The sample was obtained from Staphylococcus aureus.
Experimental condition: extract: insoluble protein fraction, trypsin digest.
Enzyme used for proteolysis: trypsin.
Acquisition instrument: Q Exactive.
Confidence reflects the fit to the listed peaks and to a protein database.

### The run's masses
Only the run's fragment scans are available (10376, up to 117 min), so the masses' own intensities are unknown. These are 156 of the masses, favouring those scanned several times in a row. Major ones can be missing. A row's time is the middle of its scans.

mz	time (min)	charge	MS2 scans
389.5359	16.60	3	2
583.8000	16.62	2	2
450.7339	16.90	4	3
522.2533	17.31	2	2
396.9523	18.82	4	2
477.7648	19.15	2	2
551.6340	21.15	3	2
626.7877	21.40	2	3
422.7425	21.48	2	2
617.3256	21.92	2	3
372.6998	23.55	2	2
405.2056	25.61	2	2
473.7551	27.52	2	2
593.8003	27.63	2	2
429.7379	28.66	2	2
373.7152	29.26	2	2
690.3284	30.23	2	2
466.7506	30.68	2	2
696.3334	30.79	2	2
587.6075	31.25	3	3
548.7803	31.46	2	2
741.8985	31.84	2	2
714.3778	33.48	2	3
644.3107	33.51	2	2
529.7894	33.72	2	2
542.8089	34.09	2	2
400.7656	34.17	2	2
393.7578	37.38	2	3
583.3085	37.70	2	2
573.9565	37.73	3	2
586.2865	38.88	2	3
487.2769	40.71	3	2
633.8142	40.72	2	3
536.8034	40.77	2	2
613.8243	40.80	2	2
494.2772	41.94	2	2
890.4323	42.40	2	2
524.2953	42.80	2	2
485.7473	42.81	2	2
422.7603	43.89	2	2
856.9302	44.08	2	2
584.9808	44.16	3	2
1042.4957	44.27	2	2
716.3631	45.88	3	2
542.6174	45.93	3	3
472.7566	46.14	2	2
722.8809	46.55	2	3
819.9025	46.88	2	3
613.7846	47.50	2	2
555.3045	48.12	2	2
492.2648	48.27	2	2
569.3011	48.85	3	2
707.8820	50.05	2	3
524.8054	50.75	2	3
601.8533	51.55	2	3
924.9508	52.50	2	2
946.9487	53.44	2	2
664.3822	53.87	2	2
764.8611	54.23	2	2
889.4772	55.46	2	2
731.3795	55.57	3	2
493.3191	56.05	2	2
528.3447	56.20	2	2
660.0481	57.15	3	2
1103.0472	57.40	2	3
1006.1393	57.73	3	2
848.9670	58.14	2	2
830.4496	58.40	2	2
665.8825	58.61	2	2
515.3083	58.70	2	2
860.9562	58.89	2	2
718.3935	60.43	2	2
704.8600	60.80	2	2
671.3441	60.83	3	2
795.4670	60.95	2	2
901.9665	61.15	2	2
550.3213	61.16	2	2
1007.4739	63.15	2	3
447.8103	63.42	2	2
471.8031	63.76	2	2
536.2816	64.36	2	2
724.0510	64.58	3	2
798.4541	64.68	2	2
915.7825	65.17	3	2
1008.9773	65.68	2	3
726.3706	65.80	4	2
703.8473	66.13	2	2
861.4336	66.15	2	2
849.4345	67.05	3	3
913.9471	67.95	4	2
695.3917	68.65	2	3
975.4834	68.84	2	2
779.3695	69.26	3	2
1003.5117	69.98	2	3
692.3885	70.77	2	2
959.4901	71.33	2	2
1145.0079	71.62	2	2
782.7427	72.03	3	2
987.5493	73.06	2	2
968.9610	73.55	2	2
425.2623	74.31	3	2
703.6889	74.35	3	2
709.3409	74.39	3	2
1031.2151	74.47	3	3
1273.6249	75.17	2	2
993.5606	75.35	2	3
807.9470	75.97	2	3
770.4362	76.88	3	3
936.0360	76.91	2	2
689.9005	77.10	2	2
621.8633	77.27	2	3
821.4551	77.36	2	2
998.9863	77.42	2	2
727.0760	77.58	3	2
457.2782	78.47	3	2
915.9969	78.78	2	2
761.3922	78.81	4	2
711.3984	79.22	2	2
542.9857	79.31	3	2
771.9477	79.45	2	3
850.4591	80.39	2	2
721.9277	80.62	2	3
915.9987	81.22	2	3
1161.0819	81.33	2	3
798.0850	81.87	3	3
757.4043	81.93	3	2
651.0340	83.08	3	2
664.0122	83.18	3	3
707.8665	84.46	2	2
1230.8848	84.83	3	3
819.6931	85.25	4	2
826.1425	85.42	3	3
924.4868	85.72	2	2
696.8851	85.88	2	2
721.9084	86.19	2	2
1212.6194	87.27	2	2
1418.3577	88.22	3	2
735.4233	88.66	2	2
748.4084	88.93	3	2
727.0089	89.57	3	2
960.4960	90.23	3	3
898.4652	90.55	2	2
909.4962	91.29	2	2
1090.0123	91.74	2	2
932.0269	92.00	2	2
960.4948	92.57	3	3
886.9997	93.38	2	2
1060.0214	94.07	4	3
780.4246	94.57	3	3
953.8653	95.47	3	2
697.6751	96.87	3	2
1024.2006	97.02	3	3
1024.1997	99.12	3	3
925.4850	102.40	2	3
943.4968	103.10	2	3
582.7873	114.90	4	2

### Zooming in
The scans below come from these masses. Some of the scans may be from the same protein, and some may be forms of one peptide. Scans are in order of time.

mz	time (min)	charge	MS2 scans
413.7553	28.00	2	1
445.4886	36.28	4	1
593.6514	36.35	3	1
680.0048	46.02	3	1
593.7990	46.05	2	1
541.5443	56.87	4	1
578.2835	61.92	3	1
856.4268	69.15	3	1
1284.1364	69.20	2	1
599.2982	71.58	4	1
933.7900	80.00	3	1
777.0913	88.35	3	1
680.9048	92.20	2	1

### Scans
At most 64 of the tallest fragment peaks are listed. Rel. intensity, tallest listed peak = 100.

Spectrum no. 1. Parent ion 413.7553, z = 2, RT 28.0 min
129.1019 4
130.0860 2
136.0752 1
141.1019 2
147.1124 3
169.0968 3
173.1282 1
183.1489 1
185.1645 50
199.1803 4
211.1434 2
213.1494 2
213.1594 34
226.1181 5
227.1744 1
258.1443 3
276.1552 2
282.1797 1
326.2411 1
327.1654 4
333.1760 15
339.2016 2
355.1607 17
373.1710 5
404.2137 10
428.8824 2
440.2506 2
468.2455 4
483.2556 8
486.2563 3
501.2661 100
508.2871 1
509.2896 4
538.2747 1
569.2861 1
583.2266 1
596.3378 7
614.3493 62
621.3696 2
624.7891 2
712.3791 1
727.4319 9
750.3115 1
Identified fragments: y1 = 147.1124 | y2 = 276.1552 | y3 = 333.1760 | y4 = 404.2137 | y5 = 501.2661 | y6 = 614.3493 | y7 = 727.4319 | b2 = 213.1594 | b3 = 326.2411 | y1-H2O = 129.1019 | y1-NH3 = 130.0860 | y2-H2O = 258.1443 | y5-H2O = 483.2556 | y6-H2O = 596.3378 | a2 = 185.1645 | int(PA-CO) = 141.1019 | int(PA) = 169.0968 | int(IP-CO) = 183.1489 | int(II-CO) = 199.1803 | int(IP) = 211.1434 | int(PAG) = 226.1181 | int(II) = 227.1744 | int(IPA) = 282.1797 | int(IPAG) = 339.2016 | int(PAGE) = 355.1607
Candidate: VIIPAGEK, very high
From: 3-dehydroquinate synthase (aroB, P63617)

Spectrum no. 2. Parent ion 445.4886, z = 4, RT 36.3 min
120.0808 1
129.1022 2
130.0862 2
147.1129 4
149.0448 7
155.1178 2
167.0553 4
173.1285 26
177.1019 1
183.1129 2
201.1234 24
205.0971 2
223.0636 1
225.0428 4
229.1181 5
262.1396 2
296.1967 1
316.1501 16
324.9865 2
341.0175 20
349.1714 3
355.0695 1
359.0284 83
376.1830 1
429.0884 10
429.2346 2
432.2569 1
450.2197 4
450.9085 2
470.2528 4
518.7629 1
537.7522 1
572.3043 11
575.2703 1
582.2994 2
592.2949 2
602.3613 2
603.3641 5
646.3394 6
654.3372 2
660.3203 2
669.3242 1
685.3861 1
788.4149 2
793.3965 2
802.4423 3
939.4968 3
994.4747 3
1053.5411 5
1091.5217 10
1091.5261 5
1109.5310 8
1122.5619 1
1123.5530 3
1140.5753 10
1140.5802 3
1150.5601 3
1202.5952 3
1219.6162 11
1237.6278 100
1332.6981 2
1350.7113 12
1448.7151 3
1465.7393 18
Identified fragments: y1 = 147.1129 | y2 = 262.1396 | y3 = 349.1714 | y4 = 450.2197 | y6 = 646.3394 | y7 = 802.4423 | y8 = 939.4968 | y8++ = 470.2528 | y9 = 1053.5411 | y10 = 1140.5753 | y11 = 1237.6278 | y12 = 1350.7113 | y12+++ = 450.9085 | y13 = 1465.7393 | b2 = 201.1234 | b4 = 429.2346 | y1-H2O = 129.1022 | y1-NH3 = 130.0862 | y9-NH3++ = 518.7629 | y10-H2O = 1122.5619 | y10-NH3 = 1123.5530 | y11-H2O = 1219.6162 | y12-H2O = 1332.6981 | y13-NH3 = 1448.7151 | b2-H2O = 183.1129 | b3-H2O = 296.1967 | a2 = 173.1285 | int(LD) = 229.1181 | int(SLD) = 316.1501 | int(PSNHR) = 592.2949
Candidate: LSLDIPSNHRPVTSDK, very high
From: Probable succinyl-diaminopimelate desuccinylase (dapE, Q99SN6)

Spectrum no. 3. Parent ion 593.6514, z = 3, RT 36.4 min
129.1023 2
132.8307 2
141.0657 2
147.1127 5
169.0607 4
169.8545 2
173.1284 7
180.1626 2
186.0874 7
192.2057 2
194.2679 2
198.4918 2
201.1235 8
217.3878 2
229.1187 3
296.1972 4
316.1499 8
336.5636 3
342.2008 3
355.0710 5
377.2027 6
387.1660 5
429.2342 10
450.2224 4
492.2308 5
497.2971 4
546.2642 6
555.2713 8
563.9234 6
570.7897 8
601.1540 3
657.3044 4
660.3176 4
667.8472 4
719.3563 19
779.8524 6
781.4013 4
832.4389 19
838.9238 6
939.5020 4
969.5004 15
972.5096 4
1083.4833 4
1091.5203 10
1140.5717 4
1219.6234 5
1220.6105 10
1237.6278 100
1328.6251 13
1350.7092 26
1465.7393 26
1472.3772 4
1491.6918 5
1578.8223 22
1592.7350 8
The same neutral mass as scan 2, at another charge and at about the same time. Shared peaks include scan 2's b4, y1, y4, y8, y10, y11, y12 and y13.
Identified fragments: y1 = 147.1127 | y4 = 450.2224 | y8 = 939.5020 | y10 = 1140.5717 | y10++ = 570.7897 | y11 = 1237.6278 | y12 = 1350.7092 | y13 = 1465.7393 | y14 = 1578.8223 | b2 = 201.1235 | b4 = 429.2342 | y1-H2O = 129.1023 | y11-H2O = 1219.6234 | y11-NH3 = 1220.6105 | y14-NH3++ = 781.4013 | b3-H2O = 296.1972 | a2 = 173.1284 | int(LD) = 229.1187 | int(SLD) = 316.1499 | int(LDI) = 342.2008
Candidate: LSLDIPSNHRPVTSDK, very high
From: Probable succinyl-diaminopimelate desuccinylase (dapE, Q99SN6)

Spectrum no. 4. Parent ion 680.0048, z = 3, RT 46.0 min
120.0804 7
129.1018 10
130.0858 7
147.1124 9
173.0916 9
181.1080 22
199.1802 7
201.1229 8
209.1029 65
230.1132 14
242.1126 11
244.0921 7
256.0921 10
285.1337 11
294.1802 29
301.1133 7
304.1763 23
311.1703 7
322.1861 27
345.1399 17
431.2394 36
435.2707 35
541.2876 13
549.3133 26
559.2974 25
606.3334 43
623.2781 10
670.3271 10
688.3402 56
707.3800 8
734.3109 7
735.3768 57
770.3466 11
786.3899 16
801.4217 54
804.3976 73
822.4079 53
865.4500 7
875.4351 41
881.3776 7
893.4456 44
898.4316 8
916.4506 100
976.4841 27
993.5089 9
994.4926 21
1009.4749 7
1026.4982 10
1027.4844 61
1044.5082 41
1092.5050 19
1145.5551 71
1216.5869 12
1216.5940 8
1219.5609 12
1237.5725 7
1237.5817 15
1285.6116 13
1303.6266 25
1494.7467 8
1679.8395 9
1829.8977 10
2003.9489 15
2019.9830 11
Identified fragments: y1 = 147.1124 | y2 = 294.1802 | y3 = 431.2394 | y4 = 559.2974 | y5 = 688.3402 | y6 = 801.4217 | y7 = 916.4506 | y8 = 1044.5082 | y9 = 1145.5551 | y10 = 1216.5940 | y11 = 1303.6266 | y16 = 1829.8977 | b2 = 209.1029 | b3 = 322.1861 | b4 = 435.2707 | b5 = 549.3133 | b6 = 606.3334 | b7 = 735.3768 | b8 = 822.4079 | b9 = 893.4456 | b10 = 994.4926 | b12 = 1237.5817 | y1-H2O = 129.1018 | y1-NH3 = 130.0858 | y4-H2O = 541.2876 | y5-H2O = 670.3271 | y7-H2O = 898.4316 | y8-H2O = 1026.4982 | y8-NH3 = 1027.4844 | y11-H2O = 1285.6116 | b3-H2O = 304.1763 | b9-H2O = 875.4351 | b10-H2O = 976.4841 | b12-H2O = 1219.5609 | a2 = 181.1080 | a7 = 707.3800 | a9 = 865.4500 | int(AT) = 173.0916 | int(TQ) = 230.1132 | int(QD) = 244.0921 | int(HF) = 285.1337 | int(NGE) = 301.1133 | int(TQD) = 345.1399 | imm F = 120.0804
Candidate: HALLNGESATQDIEQHFK, very high
From: a variant or close relative of 3-dehydroquinate synthase (aroB, P63617)

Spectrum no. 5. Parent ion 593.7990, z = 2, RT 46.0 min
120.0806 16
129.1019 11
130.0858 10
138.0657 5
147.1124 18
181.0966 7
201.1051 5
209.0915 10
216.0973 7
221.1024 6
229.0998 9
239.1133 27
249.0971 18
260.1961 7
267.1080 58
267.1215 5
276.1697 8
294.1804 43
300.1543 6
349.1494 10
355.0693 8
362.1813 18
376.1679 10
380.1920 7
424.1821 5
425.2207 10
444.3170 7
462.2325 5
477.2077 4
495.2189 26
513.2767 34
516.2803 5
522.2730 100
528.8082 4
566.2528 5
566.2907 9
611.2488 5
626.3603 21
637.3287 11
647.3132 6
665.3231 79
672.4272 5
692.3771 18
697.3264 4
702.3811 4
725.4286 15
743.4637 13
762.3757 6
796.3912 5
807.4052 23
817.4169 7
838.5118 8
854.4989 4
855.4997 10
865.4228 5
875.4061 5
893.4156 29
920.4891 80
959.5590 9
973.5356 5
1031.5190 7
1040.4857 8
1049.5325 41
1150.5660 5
Identified fragments: y1 = 147.1124 | y2 = 294.1804 | y3 = 425.2207 | y4 = 522.2730 | y6 = 692.3771 | y7 = 807.4052 | y8 = 920.4891 | y9 = 1049.5325 | b2 = 267.1080 | b3 = 380.1920 | b4 = 495.2189 | b6 = 665.3231 | b7 = 762.3757 | b8 = 893.4156 | b9 = 1040.4857 | y1-H2O = 129.1019 | y1-NH3 = 130.0858 | y2-H2O = 276.1697 | y9-H2O = 1031.5190 | b2-H2O = 249.0971 | b3-H2O = 362.1813 | b4-H2O = 477.2077 | b6-H2O = 647.3132 | b8-H2O = 875.4061 | a2 = 239.1133 | a6 = 637.3287 | a8 = 865.4228 | int(PM-CO) = 201.1051 | int(PM) = 229.0998 | int(PMF) = 376.1679 | imm F = 120.0806
Candidate: HELDVAPMFK, very high
From: Probable succinyl-diaminopimelate desuccinylase (dapE, Q99SN6)

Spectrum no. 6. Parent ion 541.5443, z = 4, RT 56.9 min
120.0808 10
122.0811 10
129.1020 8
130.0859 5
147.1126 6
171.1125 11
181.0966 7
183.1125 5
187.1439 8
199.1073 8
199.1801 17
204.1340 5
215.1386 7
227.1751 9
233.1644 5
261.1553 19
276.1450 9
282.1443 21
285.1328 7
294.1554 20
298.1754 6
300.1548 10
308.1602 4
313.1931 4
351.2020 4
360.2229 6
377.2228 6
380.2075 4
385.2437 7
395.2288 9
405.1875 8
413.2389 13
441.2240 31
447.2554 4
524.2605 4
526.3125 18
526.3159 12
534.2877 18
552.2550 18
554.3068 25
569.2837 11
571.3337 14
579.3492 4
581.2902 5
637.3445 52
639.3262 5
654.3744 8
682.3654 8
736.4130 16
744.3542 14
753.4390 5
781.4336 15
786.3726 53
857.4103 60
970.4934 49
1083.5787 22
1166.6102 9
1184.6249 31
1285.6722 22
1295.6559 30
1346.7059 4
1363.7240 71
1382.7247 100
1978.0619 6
Identified fragments: y1 = 147.1126 | y2 = 204.1340 | y3 = 261.1553 | y4 = 360.2229 | y5 = 447.2554 | y6 = 534.2877 | y8 = 786.3726 | y9 = 857.4103 | y10 = 970.4934 | y11 = 1083.5787 | y12 = 1184.6249 | y13 = 1285.6722 | y14 = 1382.7247 | b3 = 294.1554 | b4 = 441.2240 | b5 = 554.3068 | b6 = 682.3654 | b7 = 781.4336 | y1-NH3 = 130.0859 | y12-H2O = 1166.6102 | b3-H2O = 276.1450 | a2 = 129.1020 | a5 = 526.3125 | a6 = 654.3744 | a7 = 753.4390 | int(PT-CO) = 171.1125 | int(PT-H2O) = 181.0966 | int(TI-CO) = 187.1439 | int(PT) = 199.1073 | int(IL-CO) = 199.1801 | int(TI) = 215.1386 | int(IL) = 227.1751 | int(PTT-H2O) = 282.1443 | int(HF) = 285.1328 | int(VPT) = 298.1754 | int(PTT) = 300.1548 | int(PTTI) = 413.2389 | imm F = 120.0808
Candidate: GVHFIQVPTTILAHDSSVGGK, very high
From: 3-dehydroquinate synthase (aroB, P63617)

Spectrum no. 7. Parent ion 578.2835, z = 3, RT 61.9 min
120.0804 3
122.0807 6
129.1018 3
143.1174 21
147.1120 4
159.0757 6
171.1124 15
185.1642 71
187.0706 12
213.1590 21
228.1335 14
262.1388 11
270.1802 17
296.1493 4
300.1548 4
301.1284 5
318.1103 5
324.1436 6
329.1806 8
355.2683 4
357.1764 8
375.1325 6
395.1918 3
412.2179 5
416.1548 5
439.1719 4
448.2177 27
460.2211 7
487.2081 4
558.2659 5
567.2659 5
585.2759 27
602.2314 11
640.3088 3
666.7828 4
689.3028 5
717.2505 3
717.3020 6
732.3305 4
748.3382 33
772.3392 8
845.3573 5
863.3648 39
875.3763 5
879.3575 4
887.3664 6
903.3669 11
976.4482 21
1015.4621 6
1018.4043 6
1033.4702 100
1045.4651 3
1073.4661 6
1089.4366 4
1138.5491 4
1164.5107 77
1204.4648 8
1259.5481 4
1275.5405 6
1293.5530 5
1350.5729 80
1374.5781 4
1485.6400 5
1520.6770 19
Identified fragments: y1 = 147.1120 | y2 = 262.1388 | y3 = 448.2177 | y4 = 585.2759 | y5 = 748.3382 | y6 = 863.3648 | y7 = 976.4482 | y8 = 1033.4702 | y9 = 1164.5107 | y10 = 1293.5530 | y11 = 1350.5729 | y12++ = 732.3305 | y13 = 1520.6770 | b2 = 213.1590 | b3 = 270.1802 | y1-H2O = 129.1018 | y4-H2O = 567.2659 | y6-H2O = 845.3573 | y8-H2O = 1015.4621 | y10-H2O = 1275.5405 | y11-H2O++ = 666.7828 | a2 = 185.1642 | int(IG-CO) = 143.1174 | int(GE-CO) = 159.0757 | int(IG) = 171.1124 | int(GE) = 187.0706 | int(GIG) = 228.1335 | int(HW-CO) = 296.1493 | int(IGE) = 300.1548 | int(YH) = 301.1284 | int(GEM) = 318.1103 | int(HW) = 324.1436 | int(GIGE) = 357.1764 | int(GEMG) = 375.1325 | int(DYH) = 416.1548 | int(HWD) = 439.1719 | int(YHW) = 487.2081 | int(DYHW) = 602.2314
Candidate: VIGIGEMGLDYHWDK, very high
From: Deoxyribonuclease YcfH (ycfH, A0A8G2M9R9)

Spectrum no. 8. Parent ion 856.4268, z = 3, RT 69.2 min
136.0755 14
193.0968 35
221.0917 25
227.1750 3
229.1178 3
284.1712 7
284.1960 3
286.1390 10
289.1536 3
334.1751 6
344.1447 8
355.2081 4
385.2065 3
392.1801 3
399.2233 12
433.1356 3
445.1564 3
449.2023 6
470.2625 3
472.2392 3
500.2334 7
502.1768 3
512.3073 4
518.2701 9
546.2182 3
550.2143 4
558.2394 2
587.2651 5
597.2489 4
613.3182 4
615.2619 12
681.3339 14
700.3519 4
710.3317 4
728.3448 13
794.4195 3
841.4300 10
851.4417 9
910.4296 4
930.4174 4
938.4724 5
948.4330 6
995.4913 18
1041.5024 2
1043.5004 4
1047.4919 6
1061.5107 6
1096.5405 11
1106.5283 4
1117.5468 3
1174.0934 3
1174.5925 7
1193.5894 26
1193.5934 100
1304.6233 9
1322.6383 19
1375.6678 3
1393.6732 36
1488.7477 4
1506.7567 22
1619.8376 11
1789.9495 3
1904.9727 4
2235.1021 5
Identified fragments: y2 = 284.1712 | y3 = 355.2081 | y4 = 518.2701 | y5 = 681.3339 | y6 = 794.4195 | y7 = 851.4417 | y8 = 938.4724 | y9 = 995.4913 | y10 = 1096.5405 | y11 = 1193.5934 | y12 = 1322.6383 | y13 = 1393.6732 | y14 = 1506.7567 | y15 = 1619.8376 | y17 = 1789.9495 | y18 = 1904.9727 | y21++ = 1117.5468 | y22++ = 1174.0934 | b2 = 221.0917 | b3 = 334.1751 | b4 = 449.2023 | b9 = 948.4330 | b10 = 1061.5107 | b11 = 1174.5925 | y12-H2O = 1304.6233 | y13-H2O = 1375.6678 | y14-H2O = 1488.7477 | b5-H2O = 546.2182 | b9-H2O = 930.4174 | b10-H2O = 1043.5004 | a2 = 193.0968 | int(LI) = 227.1750 | int(LD) = 229.1178 | int(GLI) = 284.1960 | int(DGL) = 286.1390 | int(LDD) = 344.1447 | int(VDGL) = 385.2065 | int(YLD) = 392.1801 | int(DGLI) = 399.2233 | int(DDVD) = 445.1564 | imm Y = 136.0755
Candidate: GYLDDVDGLIIAEPTGSGIYYAHK, very high
From: Probable succinyl-diaminopimelate desuccinylase (dapE, Q99SN6)

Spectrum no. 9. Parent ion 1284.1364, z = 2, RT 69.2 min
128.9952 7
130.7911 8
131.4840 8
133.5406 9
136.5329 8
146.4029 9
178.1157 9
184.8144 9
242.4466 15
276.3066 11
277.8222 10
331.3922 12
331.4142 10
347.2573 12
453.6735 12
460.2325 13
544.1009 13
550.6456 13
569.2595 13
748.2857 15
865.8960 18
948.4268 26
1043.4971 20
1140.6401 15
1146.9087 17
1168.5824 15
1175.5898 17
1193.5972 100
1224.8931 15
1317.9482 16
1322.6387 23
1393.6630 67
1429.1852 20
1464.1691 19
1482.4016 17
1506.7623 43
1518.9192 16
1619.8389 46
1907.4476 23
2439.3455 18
The same neutral mass as scan 8, at another charge and at about the same time. Recurring here: scan 8's b9, y11, y12, y13, y14 and y15.
Identified fragments: y11 = 1193.5972 | y12 = 1322.6387 | y13 = 1393.6630 | y14 = 1506.7623 | y15 = 1619.8389 | b9 = 948.4268 | y11-H2O = 1175.5898 | b10-H2O = 1043.4971
Candidate: GYLDDVDGLIIAEPTGSGIYYAHK, low
From: Probable succinyl-diaminopimelate desuccinylase (dapE, Q99SN6), if the peptide is right

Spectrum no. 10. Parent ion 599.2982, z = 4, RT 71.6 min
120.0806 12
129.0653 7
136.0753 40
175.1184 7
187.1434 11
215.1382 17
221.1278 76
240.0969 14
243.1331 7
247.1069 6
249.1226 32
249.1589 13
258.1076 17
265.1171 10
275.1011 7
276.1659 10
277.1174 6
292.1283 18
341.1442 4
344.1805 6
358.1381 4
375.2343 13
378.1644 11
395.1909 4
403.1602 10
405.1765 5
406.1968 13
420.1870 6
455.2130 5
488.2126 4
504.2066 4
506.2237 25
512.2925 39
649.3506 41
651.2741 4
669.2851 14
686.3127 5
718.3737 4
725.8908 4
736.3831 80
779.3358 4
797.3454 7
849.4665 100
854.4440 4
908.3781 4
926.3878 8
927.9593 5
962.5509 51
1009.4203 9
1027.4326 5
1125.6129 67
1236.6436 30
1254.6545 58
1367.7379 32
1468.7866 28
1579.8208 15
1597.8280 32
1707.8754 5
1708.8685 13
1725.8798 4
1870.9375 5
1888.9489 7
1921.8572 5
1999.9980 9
Identified fragments: y1 = 175.1184 | y2 = 276.1659 | y3 = 375.2343 | y4 = 512.2925 | y5 = 649.3506 | y6 = 736.3831 | y7 = 849.4665 | y8 = 962.5509 | y9 = 1125.6129 | y10 = 1254.6545 | y11 = 1367.7379 | y12 = 1468.7866 | y13 = 1597.8280 | y14 = 1725.8798 | y15 = 1888.9489 | b2 = 249.1226 | b3 = 378.1644 | b4 = 506.2237 | b5 = 669.2851 | b6 = 797.3454 | b7 = 926.3878 | b8 = 1027.4326 | y6-H2O = 718.3737 | y10-H2O = 1236.6436 | y12-H2O++ = 725.8908 | y13-H2O = 1579.8208 | y14-H2O = 1707.8754 | y14-NH3 = 1708.8685 | y14-H2O++ = 854.4440 | y15-H2O = 1870.9375 | y16-NH3 = 1999.9980 | b4-H2O = 488.2126 | b5-H2O = 651.2741 | b6-H2O = 779.3358 | b7-H2O = 908.3781 | b8-H2O = 1009.4203 | a2 = 221.1278 | int(TL-CO) = 187.1434 | int(TL) = 215.1382 | int(EQ-H2O) = 240.0969 | int(LE) = 243.1331 | int(EQ) = 258.1076 | int(FE) = 277.1174 | int(QY) = 292.1283 | int(ETL) = 344.1805 | int(FEQ) = 405.1765 | int(LEY) = 406.1968 | int(QYQ) = 420.1870 | imm F = 120.0806 | imm Y = 136.0753
Candidate: TFEQYQETLEYILSHHVTR, very high
From: 3-dehydroquinate synthase (aroB, P63617)

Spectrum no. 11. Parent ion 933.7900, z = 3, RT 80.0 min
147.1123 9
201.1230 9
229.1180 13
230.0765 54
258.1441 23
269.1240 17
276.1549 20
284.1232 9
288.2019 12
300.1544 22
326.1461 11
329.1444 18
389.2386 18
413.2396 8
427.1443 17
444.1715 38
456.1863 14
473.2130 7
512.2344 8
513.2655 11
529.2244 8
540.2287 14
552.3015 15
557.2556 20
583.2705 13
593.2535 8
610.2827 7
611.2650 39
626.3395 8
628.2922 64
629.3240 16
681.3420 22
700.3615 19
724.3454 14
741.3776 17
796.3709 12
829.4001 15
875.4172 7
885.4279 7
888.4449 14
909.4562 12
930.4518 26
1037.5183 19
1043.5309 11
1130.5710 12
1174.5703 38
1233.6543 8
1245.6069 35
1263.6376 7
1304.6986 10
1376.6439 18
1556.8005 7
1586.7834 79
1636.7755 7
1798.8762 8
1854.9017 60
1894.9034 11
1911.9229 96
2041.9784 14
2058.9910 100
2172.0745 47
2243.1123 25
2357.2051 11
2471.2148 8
Identified fragments: y1 = 147.1123 | y2 = 276.1549 | y3 = 389.2386 | y4 = 552.3015 | y5 = 681.3420 | y6 = 796.3709 | y7 = 909.4562 | y8 = 1037.5183 | y9 = 1174.5703 | y10 = 1245.6069 | y11 = 1376.6439 | y13 = 1586.7834 | y16 = 1854.9017 | y17 = 1911.9229 | y18 = 2058.9910 | y19 = 2172.0745 | y20 = 2243.1123 | y22 = 2471.2148 | b2 = 230.0765 | b3 = 329.1444 | b4 = 444.1715 | b5 = 557.2556 | b6 = 628.2922 | b7 = 741.3776 | b8 = 888.4449 | y2-H2O = 258.1441 | y17-NH3 = 1894.9034 | y18-NH3 = 2041.9784 | b4-NH3 = 427.1443 | b5-NH3 = 540.2287 | b6-H2O = 610.2827 | b6-NH3 = 611.2650 | b7-NH3 = 724.3454 | int(DL-CO) = 201.1230 | int(DL) = 229.1180 | int(PGN) = 269.1240 | int(DLA) = 300.1544 | int(GPGN) = 326.1461 | int(DLAI) = 413.2396
Candidate: DNVDLAIFGPGNPLMAHQIDEYIEK, very high
From: Probable succinyl-diaminopimelate desuccinylase (dapE, Q99SN6)

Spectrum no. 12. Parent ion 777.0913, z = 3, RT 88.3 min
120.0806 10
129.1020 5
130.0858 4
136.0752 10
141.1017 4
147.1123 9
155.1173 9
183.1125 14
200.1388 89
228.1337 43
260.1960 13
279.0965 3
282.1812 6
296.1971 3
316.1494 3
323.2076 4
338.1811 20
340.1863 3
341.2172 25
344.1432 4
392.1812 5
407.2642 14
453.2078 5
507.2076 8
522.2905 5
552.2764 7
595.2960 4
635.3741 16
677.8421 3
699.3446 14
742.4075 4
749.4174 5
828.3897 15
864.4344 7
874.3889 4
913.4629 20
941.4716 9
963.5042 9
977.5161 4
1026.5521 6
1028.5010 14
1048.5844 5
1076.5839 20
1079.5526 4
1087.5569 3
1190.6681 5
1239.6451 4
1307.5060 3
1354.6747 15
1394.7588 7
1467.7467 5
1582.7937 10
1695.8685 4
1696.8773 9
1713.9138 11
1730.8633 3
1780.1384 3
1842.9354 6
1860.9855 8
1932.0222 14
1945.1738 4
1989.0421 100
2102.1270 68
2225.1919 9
Identified fragments: y1 = 147.1123 | y2 = 260.1960 | y3 = 407.2642 | y4 = 522.2905 | y5 = 635.3741 | y7 = 913.4629 | y8 = 1026.5521 | y12 = 1394.7588 | y14 = 1713.9138 | y15 = 1860.9855 | y16 = 1932.0222 | y17 = 1989.0421 | y18 = 2102.1270 | b2 = 228.1337 | b3 = 341.2172 | y1-H2O = 129.1020 | y1-NH3 = 130.0858 | y14-NH3 = 1696.8773 | b3-H2O = 323.2076 | a2 = 200.1388 | int(YD) = 279.0965 | int(DLD) = 344.1432 | int(IYD) = 392.1812 | int(YDLD) = 507.2076 | imm F = 120.0806 | imm Y = 136.0752
Candidate: NLIGAFYRPTAVIYDLDFLK, very high
From: 3-dehydroquinate synthase (aroB, P63617)

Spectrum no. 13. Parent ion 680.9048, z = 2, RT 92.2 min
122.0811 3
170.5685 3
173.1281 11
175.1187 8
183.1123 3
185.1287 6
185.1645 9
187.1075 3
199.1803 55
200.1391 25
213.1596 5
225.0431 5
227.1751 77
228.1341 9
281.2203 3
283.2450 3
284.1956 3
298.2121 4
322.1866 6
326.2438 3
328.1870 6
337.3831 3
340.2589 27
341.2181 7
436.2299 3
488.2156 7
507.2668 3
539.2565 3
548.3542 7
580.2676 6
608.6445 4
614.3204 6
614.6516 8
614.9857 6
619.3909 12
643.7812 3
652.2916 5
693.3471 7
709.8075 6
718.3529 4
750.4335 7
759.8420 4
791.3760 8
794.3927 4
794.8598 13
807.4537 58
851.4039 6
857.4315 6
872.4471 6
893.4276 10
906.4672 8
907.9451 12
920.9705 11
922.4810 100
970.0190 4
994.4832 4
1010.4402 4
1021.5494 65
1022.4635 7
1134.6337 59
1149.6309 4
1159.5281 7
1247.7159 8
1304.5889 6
Identified fragments: y1 = 175.1187 | y2 = 322.1866 | y4 = 548.3542 | y5 = 619.3909 | y6 = 750.4335 | y7 = 807.4537 | y8 = 922.4810 | y9 = 1021.5494 | y10 = 1134.6337 | y11 = 1247.7159 | b2 = 227.1751 | b3 = 340.2589 | a2 = 199.1803 | int(AL) = 185.1287 | int(LV-CO) = 185.1645 | int(LV) = 213.1596 | int(ALL) = 298.2121 | int(LLV) = 326.2438 | int(LVD) = 328.1870
Candidate: ILLVDGMALLFR, very high
From: 5'-3' exonuclease (ypcP, A0A4P7P5Q9)
Further peaks fit a co-eluting peptide: NILIAVDGSHEAEWAFNR/3 at m/z 681.34, with b2 = 228.1341 | b3 = 341.2181 | y3 = 436.2299 | y4 = 507.2668 | y5 = 693.3471 | y7 = 893.4276 | y8 = 1022.4635 | y9 = 1159.5281

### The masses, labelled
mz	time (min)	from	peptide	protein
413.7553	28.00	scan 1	VIIPAGEK	aroB
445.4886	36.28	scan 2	LSLDIPSNHRPVTSDK	dapE
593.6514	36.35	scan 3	LSLDIPSNHRPVTSDK	dapE
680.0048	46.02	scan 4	HALLNGESATQDIEQHFK	a variant or close relative of aroB
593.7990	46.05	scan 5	HELDVAPMFK	dapE
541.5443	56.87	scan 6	GVHFIQVPTTILAHDSSVGGK	aroB
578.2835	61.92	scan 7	VIGIGEMGLDYHWDK	ycfH
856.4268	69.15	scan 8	GYLDDVDGLIIAEPTGSGIYYAHK	dapE
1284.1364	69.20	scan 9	GYLDDVDGLIIAEPTGSGIYYAHK (uncertain)	dapE, if the peptide is right
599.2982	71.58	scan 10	TFEQYQETLEYILSHHVTR	aroB
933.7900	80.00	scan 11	DNVDLAIFGPGNPLMAHQIDEYIEK	dapE
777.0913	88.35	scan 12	NLIGAFYRPTAVIYDLDFLK	aroB
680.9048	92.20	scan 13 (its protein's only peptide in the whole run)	ILLVDGMALLFR	ypcP (rests on one peptide)

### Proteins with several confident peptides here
- Scans 1, 4, 6, 10 and 12: 5 peptides of 3-dehydroquinate synthase (aroB, P63617) or of its close relatives.
- Scans 2, 3, 5, 8 and 11: 4 peptides of Probable succinyl-diaminopimelate desuccinylase (dapE, Q99SN6). These scans cover residues 153-176, 226-235, 306-321 and 362-386 of its 407 residues. Scan 9 may belong here too.